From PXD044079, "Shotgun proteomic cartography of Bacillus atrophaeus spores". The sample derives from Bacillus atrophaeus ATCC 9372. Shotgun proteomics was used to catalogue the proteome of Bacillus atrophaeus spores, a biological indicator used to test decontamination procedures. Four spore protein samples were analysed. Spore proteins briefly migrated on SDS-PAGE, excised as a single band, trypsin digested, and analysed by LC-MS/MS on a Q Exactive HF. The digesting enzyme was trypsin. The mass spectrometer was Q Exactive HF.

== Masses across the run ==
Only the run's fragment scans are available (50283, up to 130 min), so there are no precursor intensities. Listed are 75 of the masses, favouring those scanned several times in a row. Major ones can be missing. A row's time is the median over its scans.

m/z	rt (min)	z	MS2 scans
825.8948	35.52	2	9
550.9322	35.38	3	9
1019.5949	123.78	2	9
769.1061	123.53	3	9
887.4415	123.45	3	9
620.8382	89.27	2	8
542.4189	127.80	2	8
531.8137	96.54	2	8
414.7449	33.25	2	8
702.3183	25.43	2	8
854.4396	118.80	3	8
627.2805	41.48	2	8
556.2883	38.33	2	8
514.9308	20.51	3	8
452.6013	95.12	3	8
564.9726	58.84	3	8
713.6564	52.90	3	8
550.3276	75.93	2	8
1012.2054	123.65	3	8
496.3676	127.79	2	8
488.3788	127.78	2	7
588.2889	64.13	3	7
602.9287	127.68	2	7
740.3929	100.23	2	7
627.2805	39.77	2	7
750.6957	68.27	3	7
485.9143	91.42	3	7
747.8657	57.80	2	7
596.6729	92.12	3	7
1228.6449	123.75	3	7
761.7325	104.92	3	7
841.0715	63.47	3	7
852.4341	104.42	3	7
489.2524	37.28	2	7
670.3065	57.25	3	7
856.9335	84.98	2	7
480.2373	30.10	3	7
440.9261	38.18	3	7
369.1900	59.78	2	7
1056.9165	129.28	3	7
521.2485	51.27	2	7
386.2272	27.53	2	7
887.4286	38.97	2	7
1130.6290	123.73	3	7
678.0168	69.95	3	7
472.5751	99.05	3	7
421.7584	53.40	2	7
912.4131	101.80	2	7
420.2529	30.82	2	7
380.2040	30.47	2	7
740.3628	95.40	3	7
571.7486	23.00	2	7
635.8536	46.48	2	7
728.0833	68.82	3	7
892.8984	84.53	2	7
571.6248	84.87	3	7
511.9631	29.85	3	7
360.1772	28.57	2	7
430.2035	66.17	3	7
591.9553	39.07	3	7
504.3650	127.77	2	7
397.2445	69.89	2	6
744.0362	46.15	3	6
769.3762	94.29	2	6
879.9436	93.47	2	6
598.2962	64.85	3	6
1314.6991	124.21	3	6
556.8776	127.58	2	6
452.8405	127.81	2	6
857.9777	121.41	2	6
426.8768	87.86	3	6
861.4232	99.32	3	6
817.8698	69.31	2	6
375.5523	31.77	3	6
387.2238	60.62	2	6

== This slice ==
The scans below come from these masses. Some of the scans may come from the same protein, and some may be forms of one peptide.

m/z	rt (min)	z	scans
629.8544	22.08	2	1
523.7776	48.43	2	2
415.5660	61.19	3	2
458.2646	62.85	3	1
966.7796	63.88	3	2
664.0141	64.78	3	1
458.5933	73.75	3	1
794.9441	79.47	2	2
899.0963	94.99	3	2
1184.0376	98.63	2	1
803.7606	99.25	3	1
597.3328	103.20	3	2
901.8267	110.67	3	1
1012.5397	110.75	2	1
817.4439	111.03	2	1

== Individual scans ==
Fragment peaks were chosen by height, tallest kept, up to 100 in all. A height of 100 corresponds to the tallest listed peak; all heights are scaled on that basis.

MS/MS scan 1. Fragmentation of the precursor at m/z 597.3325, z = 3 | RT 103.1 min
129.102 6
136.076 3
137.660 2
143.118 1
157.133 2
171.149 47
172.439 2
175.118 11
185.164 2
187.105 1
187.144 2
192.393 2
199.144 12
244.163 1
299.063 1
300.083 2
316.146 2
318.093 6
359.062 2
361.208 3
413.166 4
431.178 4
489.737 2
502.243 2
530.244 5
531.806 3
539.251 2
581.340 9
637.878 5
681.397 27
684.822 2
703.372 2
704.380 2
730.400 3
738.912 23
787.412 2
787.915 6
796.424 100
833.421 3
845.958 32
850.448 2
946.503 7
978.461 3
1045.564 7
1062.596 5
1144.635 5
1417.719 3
Candidates, best first:
1. VVDDSIVVIENIYRR (confidence 99%)
Peak identities:
y13 2+	796.424
a2	171.149
y14 2+	845.958
y11 2+	681.397
y12 2+	738.912
b2	199.144
y1	175.118
y9 2+	581.340
y7-NH3	946.503
y13-NH3 2+	787.915
internal-DDS	318.093
y10 2+	637.878
y9-NH3	1144.635
y8	1062.596
internal-DDSI	431.178
y6-NH3	833.421
y12-NH3 2+	730.400
y8 2+	531.806
Imm-Y	136.076
y5 2+	361.208
internal-DDS-H2O	300.083
y5-NH3	704.380
y6	850.448
y13-H2O 2+	787.412

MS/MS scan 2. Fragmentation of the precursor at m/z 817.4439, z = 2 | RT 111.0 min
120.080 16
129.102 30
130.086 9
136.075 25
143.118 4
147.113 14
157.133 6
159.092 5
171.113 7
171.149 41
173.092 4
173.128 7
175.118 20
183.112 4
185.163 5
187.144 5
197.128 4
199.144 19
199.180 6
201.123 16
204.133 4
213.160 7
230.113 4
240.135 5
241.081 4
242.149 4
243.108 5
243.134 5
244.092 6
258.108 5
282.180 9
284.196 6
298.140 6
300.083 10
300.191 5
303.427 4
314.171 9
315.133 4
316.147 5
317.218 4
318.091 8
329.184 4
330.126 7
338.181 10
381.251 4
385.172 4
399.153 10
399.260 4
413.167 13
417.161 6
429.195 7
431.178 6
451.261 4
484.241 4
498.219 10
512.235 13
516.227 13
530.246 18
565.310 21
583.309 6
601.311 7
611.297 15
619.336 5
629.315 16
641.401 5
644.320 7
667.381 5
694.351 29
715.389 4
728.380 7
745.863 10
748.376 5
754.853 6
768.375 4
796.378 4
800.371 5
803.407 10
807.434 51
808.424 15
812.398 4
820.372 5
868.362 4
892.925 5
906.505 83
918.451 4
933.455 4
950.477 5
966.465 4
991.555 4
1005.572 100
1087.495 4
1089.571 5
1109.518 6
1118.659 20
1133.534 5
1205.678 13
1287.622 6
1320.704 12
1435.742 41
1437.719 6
Compared with scan 1, the neutral mass is about 156.10 Da lighter. Recurring here: scan 1's b2 and y1. Shifted by that mass: that scan's y6 to 694.351 (y5 here), y8 to 906.505 (y7 here).
Candidates, best first:
1. VVDDSIVVIENIYR (confidence 99%)
Peak identities:
y8	1005.572
y7	906.505
y6	807.434
y12	1435.742
a2	171.149
y5	694.351
Imm-Y	136.075
y4	565.310
y1	175.118
y9	1118.659
b2	199.144
internal-SI	201.123
b6	629.315
b6-H2O	611.297
parent-H2O 2+	808.424
y10	1205.678
b5	516.227
y11	1320.704
b5-H2O	498.219
internal-DDS-H2O	300.083
y2	338.181
b3	314.171
internal-SIV-H2O	282.180
internal-DDS	318.091
internal-VDD	330.126
internal-IV	213.160
internal-SI-CO	173.128
b7	728.380
b4	429.195
internal-DDSI	431.178
internal-VDDS	417.161
internal-EN	244.092
internal-IE	243.134
internal-SIV	300.191
internal-IV-CO	185.163
internal-SI-H2O	183.112
internal-SIVV	399.260
y3	451.261

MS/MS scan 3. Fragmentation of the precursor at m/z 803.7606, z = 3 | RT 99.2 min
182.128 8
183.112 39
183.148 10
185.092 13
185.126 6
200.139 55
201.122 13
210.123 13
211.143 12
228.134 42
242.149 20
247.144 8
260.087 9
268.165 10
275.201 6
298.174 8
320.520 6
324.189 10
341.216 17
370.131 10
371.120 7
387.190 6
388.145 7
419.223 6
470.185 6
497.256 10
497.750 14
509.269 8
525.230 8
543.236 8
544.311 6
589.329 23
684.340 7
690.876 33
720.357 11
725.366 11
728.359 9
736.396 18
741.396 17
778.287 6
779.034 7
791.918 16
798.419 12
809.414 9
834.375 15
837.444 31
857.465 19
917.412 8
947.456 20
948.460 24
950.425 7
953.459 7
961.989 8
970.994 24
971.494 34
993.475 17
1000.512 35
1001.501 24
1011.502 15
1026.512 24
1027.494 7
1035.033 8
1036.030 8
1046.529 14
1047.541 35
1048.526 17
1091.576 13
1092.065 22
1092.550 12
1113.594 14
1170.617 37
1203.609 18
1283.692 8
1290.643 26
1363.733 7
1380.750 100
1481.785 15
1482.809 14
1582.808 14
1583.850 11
Candidates, best first:
1. QVIQGSDVTTPLGLYTFGKQEK (confidence 99%)
Peak identities:
y12	1380.750
a2	200.139
b2	228.134
internal-VT-H2O	183.112
y10	1170.617
y8	1000.512
y18 2+ M+1	971.494
y12 2+	690.876
y7	837.444
y18 2+	970.994
y19-NH3 2+	1026.512
y5	589.329
internal-IQ	242.149
y6	736.396
b3	341.216
y13 2+	741.396
y14 2+	791.918
y13	1481.785
b10-H2O	1011.502
y9	1113.594
y20 2+	1091.576
b2-H2O	210.123
internal-VT	201.122
internal-PL	211.143
internal-PLG	268.165
b3-NH3	324.189
internal-PL-CO	183.148
b8-H2O	809.414
internal-GSD	260.087
b7	728.359
y18-H2O 2+	961.989
y11	1283.692
b5-NH3	509.269
y19 2+	1035.033
y12-NH3	1363.733
internal-QGSD	388.145
y3-NH3	387.190
internal-PLGLY	544.311
y7 2+	419.223

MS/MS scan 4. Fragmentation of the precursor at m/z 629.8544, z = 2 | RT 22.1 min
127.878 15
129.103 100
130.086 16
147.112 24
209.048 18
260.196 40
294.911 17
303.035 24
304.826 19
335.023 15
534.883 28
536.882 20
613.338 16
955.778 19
Candidates, best first:
1. KDGKELDVNIK (confidence 60%)
Peak identities:
y1-H2O	129.103
y2	260.196
y1	147.112
y1-NH3	130.086

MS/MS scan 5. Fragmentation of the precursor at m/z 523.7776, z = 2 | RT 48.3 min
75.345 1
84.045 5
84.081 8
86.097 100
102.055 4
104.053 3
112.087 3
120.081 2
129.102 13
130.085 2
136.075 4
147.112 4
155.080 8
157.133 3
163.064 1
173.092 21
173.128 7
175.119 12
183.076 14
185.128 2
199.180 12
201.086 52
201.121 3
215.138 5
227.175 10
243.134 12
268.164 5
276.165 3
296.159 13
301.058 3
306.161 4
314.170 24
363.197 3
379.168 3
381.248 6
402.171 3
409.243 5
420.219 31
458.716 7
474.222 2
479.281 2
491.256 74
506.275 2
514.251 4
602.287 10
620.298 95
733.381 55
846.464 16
Candidates, best first:
1. EALLEAGSTR (confidence 99%)
Peak identities:
Imm-L/I	86.097
y6	620.298
y5	491.256
y7	733.381
b2	201.086
y4	420.219
b3	314.170
a2	173.092
y8	846.464
b2-H2O	183.076
b3-H2O	296.159
y1	175.119
internal-LE	243.134
internal-LL-CO	199.180
y6-H2O	602.287
internal-LL	227.175
b4-H2O	409.243
internal-LE-CO	215.138
Imm-E-H2O	84.045
a1	102.055
y3	363.197
y2	276.165
Imm-R-NH3	112.087
internal-AL-CO	157.133
internal-AL	185.128

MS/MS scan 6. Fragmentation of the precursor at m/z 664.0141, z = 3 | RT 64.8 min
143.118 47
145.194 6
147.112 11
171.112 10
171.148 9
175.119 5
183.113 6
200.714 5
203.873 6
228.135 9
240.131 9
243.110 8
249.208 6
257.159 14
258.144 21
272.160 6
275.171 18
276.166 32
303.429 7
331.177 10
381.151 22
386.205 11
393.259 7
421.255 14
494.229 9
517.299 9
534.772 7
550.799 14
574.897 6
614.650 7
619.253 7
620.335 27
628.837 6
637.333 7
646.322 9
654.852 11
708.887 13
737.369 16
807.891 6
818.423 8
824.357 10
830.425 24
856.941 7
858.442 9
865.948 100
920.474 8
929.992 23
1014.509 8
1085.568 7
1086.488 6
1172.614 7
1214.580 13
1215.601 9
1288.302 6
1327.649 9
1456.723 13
Candidates, best first:
1. MKANEIRDLTTAEIEQK (confidence 99%)
Peak identities:
y15 2+	865.948
y16 3+	620.335
y14 2+	830.425
y16 2+	929.992
y2-NH3	258.144
y2	275.171
b13 2+	737.369
y2-H2O	257.159
y12 2+	708.887
b13-NH3	1456.723
y3-H2O	386.205
y1	147.112
b3	331.177
y4	517.299
b12-NH3	1327.649
b15 2+	858.442
y7	818.423
b11 2+	637.333
y15-H2O 2+	856.941
b10	1172.614

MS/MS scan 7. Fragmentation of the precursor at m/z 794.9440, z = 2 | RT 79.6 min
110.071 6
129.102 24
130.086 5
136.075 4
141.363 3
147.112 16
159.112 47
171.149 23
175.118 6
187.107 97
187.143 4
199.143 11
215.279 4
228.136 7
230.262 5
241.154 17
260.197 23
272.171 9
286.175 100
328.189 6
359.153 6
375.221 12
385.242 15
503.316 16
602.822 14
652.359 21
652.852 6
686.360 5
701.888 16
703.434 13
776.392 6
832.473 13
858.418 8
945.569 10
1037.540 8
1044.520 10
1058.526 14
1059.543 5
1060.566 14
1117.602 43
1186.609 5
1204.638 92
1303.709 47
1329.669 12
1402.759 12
Candidates, best first:
1. SVVVSGDIESIKDLK (confidence 99%)
Peak identities:
b3	286.175
b2	187.107
y11	1204.638
y12	1303.709
a2	159.112
y10	1117.602
y1-H2O	129.102
internal-VV-CO	171.149
y2	260.197
y12 2+	652.359
y4	503.316
y1	147.112
y13 2+	701.888
b4	385.242
y11 2+	602.822
y7	832.473
y6	703.434
y13	1402.759
y3	375.221
b13	1329.669
internal-VV	199.143
y8	945.569
internal-VSGD	359.153
y11-H2O	1186.609
y1-NH3	130.086

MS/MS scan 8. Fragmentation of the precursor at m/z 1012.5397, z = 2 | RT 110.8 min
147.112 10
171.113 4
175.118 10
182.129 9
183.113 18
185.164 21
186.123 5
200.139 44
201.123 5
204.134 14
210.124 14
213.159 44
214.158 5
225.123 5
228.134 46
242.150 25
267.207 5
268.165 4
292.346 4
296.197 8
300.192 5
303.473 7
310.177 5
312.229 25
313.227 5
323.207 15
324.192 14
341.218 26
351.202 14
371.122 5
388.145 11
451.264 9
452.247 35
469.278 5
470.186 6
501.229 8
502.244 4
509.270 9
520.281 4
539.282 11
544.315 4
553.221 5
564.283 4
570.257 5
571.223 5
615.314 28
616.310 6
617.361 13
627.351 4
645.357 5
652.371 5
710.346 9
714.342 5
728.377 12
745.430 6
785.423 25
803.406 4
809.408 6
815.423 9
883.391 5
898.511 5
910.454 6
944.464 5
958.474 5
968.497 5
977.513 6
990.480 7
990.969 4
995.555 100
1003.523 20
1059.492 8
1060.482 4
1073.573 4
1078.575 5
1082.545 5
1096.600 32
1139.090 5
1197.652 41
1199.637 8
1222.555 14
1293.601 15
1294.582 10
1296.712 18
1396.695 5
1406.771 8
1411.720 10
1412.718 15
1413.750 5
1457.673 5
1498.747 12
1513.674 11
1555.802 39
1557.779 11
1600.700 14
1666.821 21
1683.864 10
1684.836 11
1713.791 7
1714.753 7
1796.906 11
Relative to scan 3, this peptide measures about 385.20 Da lighter. Recurring here: scan 3's b2 and b3. Shifted by that mass: scan 3's y5 to 204.134 (y2 here), y6 to 351.202 (y3 here), y7 to 452.247 (y4 here), y8 to 615.314 (y5 here), y10 to 785.423 (y7 here).
Candidates, best first:
1. QVIQGSDVTTPLGLYTFGK (confidence 99%)
Peak identities:
y9	995.555
b2	228.134
internal-VI	213.159
a2	200.139
y11	1197.652
y15	1555.802
y4	452.247
y10	1096.600
y5	615.314
b3	341.218
internal-IQ	242.150
y7	785.423
internal-VI-CO	185.164
y16-NH3	1666.821
parent-H2O 2+	1003.523
internal-VT-H2O	183.113
y12	1296.712
b3-H2O	323.207
b3-NH3	324.192
b2-H2O	210.124
y3	351.202
y2	204.134
internal-QGSD	388.145
y1	147.112
y16	1683.864
b4-H2O	451.264
b7-H2O	710.346
b5-NH3	509.270
b8-H2O	809.408
b9-H2O	910.454
b4	469.278
internal-VT	201.123
y10-H2O	1078.575
internal-PLGLYT	645.357
y2-H2O	186.123
a3	313.227
y8	898.511
internal-PLG	268.165
internal-PLGLY	544.315
internal-LG	171.113

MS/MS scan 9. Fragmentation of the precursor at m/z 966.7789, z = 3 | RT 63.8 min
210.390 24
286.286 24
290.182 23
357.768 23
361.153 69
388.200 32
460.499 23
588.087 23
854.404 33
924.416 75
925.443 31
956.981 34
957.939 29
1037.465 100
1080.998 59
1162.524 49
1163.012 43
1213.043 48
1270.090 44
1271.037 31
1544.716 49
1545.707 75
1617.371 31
Candidates, best first:
1. TMQITYSPEPGETKSEAEDEAEKAEK (confidence 60%)
Peak identities:
y19 2+	1037.465
y17 2+	924.416
b14-H2O	1545.707
b3	361.153
y20 2+	1080.998
y21 2+	1162.524
y22 2+	1213.043

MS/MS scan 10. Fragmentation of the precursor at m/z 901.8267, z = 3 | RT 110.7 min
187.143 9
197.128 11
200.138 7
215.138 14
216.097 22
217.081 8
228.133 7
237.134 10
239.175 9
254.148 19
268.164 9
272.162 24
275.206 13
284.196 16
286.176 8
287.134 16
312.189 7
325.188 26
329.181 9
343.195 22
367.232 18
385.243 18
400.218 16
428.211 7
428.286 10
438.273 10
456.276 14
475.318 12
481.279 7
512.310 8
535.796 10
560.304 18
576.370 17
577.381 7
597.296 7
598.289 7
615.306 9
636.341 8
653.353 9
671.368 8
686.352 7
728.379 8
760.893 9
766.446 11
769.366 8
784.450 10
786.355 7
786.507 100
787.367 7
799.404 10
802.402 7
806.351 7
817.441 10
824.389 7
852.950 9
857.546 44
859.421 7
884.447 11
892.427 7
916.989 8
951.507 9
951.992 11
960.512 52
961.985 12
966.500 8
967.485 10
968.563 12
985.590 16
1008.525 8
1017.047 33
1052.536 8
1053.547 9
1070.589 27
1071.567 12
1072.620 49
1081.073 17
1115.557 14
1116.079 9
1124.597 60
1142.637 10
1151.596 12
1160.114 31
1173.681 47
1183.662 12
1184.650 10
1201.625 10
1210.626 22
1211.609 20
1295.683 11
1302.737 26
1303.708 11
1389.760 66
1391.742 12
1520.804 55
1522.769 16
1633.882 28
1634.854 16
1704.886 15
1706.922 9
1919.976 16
Candidates, best first:
1. LGLTASQISQALMSETSQAPLTTVKK (confidence 99%)
Peak identities:
y7	786.507
y13	1389.760
y21 2+	1124.597
y14	1520.804
y18 2+	960.512
y10	1072.620
y11	1173.681
y8	857.546
y19 2+	1017.047
y22 2+	1160.114
y15	1633.882
b11	1070.589
y12	1302.737
y23 2+	1210.626
internal-GLTA	343.195
internal-SQ	216.097
b4	385.243
b4-H2O	367.232
y20 2+	1081.073
y5	576.370
b3	284.196
y18	1919.976
y9	985.590
internal-ASQI	400.218
internal-ASQ	287.134
b5	456.276
internal-LT	215.138
y2	275.206
y9-NH3	968.563
b12	1183.662
y4	475.318
y22-NH3 2+	1151.596
internal-LT-H2O	197.128
b8-H2O	766.446
y25 2+	1295.683
y18-NH3 2+	951.992
y23-H2O 2+	1201.625
a5	428.286
b5-H2O	438.273
b8	784.450
y15 2+	817.441
internal-LT-CO	187.143
b7-H2O	653.353
y16 2+	852.950
y21-NH3 2+	1116.079
y18-H2O 2+	951.507
internal-LTA-H2O	268.164
internal-SQI	329.181
y14 2+	760.893
b11-NH3	1053.547
internal-LTA	286.176
b7	671.368
internal-SE	217.081
internal-PLTTV	512.310
y19-NH3 2+	1008.525
y17 2+	916.989
internal-PLT	312.189

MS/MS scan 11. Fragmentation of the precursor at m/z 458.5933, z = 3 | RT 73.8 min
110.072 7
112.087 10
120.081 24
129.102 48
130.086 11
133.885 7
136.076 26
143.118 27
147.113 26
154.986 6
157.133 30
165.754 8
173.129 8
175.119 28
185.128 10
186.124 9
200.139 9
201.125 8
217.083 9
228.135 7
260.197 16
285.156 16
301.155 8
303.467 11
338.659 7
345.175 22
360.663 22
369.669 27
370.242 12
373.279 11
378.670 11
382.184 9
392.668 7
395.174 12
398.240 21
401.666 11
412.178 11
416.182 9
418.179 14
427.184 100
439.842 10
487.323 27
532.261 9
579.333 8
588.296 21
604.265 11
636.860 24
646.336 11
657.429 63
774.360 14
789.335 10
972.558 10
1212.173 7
Candidates, best first:
1. TN[Deamidated]GKDSIGINIIK (confidence 98%)
Peak identities:
y6	657.429
y1-H2O	129.102
y4	487.323
y1	147.113
y12 2+	636.860
internal-IGIN	398.240
y2	260.197
internal-GIN	285.156
b8	774.360
y3	373.279
y1-NH3	130.086
b6	604.265
b2	217.083

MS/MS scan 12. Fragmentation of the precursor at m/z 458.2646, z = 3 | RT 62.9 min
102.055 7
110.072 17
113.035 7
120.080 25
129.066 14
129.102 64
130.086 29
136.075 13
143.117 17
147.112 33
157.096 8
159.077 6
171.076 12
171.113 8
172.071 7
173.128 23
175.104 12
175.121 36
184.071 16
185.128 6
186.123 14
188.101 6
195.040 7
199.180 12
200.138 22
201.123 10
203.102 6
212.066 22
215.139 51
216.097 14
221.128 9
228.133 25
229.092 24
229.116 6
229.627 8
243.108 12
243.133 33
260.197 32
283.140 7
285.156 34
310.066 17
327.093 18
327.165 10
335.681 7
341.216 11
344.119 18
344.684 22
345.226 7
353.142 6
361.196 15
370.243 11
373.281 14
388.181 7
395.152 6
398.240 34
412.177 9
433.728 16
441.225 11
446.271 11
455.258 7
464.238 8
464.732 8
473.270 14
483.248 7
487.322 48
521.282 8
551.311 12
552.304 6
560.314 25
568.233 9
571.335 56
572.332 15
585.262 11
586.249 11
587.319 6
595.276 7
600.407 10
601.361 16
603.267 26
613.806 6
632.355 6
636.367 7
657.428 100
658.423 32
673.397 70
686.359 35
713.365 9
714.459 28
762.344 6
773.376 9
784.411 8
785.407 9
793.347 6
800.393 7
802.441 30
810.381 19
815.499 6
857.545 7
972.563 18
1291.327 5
Relative to scan 11, the neutral mass is about 0.99 Da lighter. The peaks in common include that scan's y1, y2, y3, y4 and y6. Shifted by that mass, divided by the ion's charge: that scan's b2 to 216.097, b6 to 603.267, b8 to 773.376, y12 2+ to 636.367.
Candidates, best first:
1. TNGKDSIGINIIK (confidence 99%)
Peak identities:
y6	657.428
y1-H2O	129.102
y4	487.322
internal-IGIN	398.240
internal-GIN	285.156
y1	147.112
y2	260.197
y1-NH3	130.086
b6	603.267
y9	972.563
b2	216.097
y3	373.281
internal-INI	341.216
b6-H2O	585.262
b6-NH3	586.249
y5	600.407
b8	773.376
internal-GKDS	388.181
y8	857.545
y12 2+	636.367
a2	188.101

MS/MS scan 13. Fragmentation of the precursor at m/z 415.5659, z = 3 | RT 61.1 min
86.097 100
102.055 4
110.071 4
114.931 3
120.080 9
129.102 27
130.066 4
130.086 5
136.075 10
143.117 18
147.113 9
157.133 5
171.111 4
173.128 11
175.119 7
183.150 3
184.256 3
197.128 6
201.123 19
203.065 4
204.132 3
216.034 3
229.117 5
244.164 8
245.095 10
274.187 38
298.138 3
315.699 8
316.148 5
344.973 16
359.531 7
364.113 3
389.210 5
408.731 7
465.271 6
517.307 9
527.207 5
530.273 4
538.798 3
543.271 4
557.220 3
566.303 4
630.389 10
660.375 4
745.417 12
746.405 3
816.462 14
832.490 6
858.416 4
Candidates, best first:
1. LSDIADIKDVR (confidence 99%)
Peak identities:
Imm-L/I	86.097
y2	274.187
b2	201.123
y7	816.462
y6	745.417
a2	173.128
y5	630.389
y4	517.307
y5 2+	315.699
y7 2+	408.731
y1	175.119
y8 2+	465.271
y3	389.210
internal-DI	229.117
b3	316.148
y10 2+	566.303
internal-SD	203.065
b3-H2O	298.138

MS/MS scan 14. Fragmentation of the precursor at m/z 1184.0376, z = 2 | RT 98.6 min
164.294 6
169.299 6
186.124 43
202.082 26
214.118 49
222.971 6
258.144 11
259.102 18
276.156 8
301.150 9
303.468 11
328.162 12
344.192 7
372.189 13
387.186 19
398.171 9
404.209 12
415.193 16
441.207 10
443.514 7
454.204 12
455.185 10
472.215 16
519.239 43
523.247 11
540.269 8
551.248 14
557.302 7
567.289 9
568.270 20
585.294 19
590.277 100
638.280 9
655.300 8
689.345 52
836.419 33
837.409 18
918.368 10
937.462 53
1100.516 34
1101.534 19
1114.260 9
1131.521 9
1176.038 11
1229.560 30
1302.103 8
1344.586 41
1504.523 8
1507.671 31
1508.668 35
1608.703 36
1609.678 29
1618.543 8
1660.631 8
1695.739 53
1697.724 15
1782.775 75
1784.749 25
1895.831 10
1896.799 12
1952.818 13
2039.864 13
Candidates, best first:
1. NVNSGLSSTYDEYTFVADQEK (confidence 99%)
Peak identities:
y5	590.277
y15	1782.775
y8	937.462
y14	1695.739
y6	689.345
b2	214.118
a2	186.124
y4	519.239
y11	1344.586
y13	1608.703
y12 M+1	1508.668
y9	1100.516
y7	836.419
y12	1507.671
y10	1229.560
internal-NS	202.082
b6-NH3	568.270
b6	585.294
y3-NH3	387.186
internal-NSG	259.102
b4	415.193
b5	472.215
internal-NSGL	372.189
y3	404.209
b3	328.162
b5-H2O	454.204
y2-H2O	258.144
y16	1895.831
b5-NH3	455.185
b6-H2O	567.289
internal-VNS	301.150
b4-NH3	398.171
b7-NH3	655.300
y2	276.156
a6	557.302

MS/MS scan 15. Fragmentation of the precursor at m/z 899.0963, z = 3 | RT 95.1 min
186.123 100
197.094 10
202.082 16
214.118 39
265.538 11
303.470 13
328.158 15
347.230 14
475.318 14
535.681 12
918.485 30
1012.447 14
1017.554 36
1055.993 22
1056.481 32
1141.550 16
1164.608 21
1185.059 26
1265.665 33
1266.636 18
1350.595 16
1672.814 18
Compared with scan 14, this peptide measures about 328.21 Da heavier. The peaks in common include scan 14's b2 and b3. Shifted by that mass: that scan's y5 to 918.485 (y8 here), y6 to 1017.554 (y9 here), y7 to 1164.608 (y10 here), y8 to 1265.665 (y11 here), y11 to 1672.814 (y14 here).
Candidates, best first:
1. NVNSGLSSTYDEYTFVADQEKLSK (confidence 90%)
Peak identities:
a2	186.123
b2	214.118
y9	1017.554
y11	1265.665
y8	918.485
y18 2+	1055.993
y10	1164.608
y14	1672.814
internal-NS	202.082
b3	328.158
y4	475.318
y3	347.230
b2-NH3	197.094

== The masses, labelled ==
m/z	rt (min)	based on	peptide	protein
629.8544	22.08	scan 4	KDGKELDVNIK (uncertain)	Transporter involved in surfactin self-resistance (A0ABM5LTE9), if the peptide is right
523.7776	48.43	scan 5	EALLEAGSTR	Transporter involved in surfactin self-resistance (A0ABM5LTE9)
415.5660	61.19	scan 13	LSDIADIKDVR	Transporter involved in surfactin self-resistance (A0ABM5LTE9)
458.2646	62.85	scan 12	TNGKDSIGINIIK	Transporter involved in surfactin self-resistance (A0ABM5LTE9)
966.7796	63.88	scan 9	TMQITYSPEPGETKSEAEDEAEKAEK (uncertain)	Transporter involved in surfactin self-resistance (A0ABM5LTE9), if the peptide is right
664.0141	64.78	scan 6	MKANEIRDLTTAEIEQK	rpmC
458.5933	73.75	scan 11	TN[Deamidated]GKDSIGINIIK	Transporter involved in surfactin self-resistance (A0ABM5LTE9)
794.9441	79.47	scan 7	SVVVSGDIESIKDLK	Transporter involved in surfactin self-resistance (A0ABM5LTE9)
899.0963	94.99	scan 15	NVNSGLSSTYDEYTFVADQEKLSK	Transporter involved in surfactin self-resistance (A0ABM5LTE9)
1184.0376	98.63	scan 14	NVNSGLSSTYDEYTFVADQEK	Transporter involved in surfactin self-resistance (A0ABM5LTE9)
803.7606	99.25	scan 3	QVIQGSDVTTPLGLYTFGKQEK	Transporter involved in surfactin self-resistance (A0ABM5LTE9)
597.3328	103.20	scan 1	VVDDSIVVIENIYRR	Transporter involved in surfactin self-resistance (A0ABM5LTE9)
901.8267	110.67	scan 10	LGLTASQISQALMSETSQAPLTTVKK	Transporter involved in surfactin self-resistance (A0ABM5LTE9)
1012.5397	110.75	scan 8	QVIQGSDVTTPLGLYTFGK	Transporter involved in surfactin self-resistance (A0ABM5LTE9)
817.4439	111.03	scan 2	VVDDSIVVIENIYR	Transporter involved in surfactin self-resistance (A0ABM5LTE9)

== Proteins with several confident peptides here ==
- Scans 1, 2, 3, 5, 7, 8, 10, 11, 12, 13, 14 and 15: 11 peptides of Transporter involved in surfactin self-resistance (BATR1942_00890, A0ABM5LTE9). These scans cover residues 204-240, 292-302, 310-322, 433-447, 726-775 and 973-982 of its 1054 residues. Scans 4 and 9 may belong here too.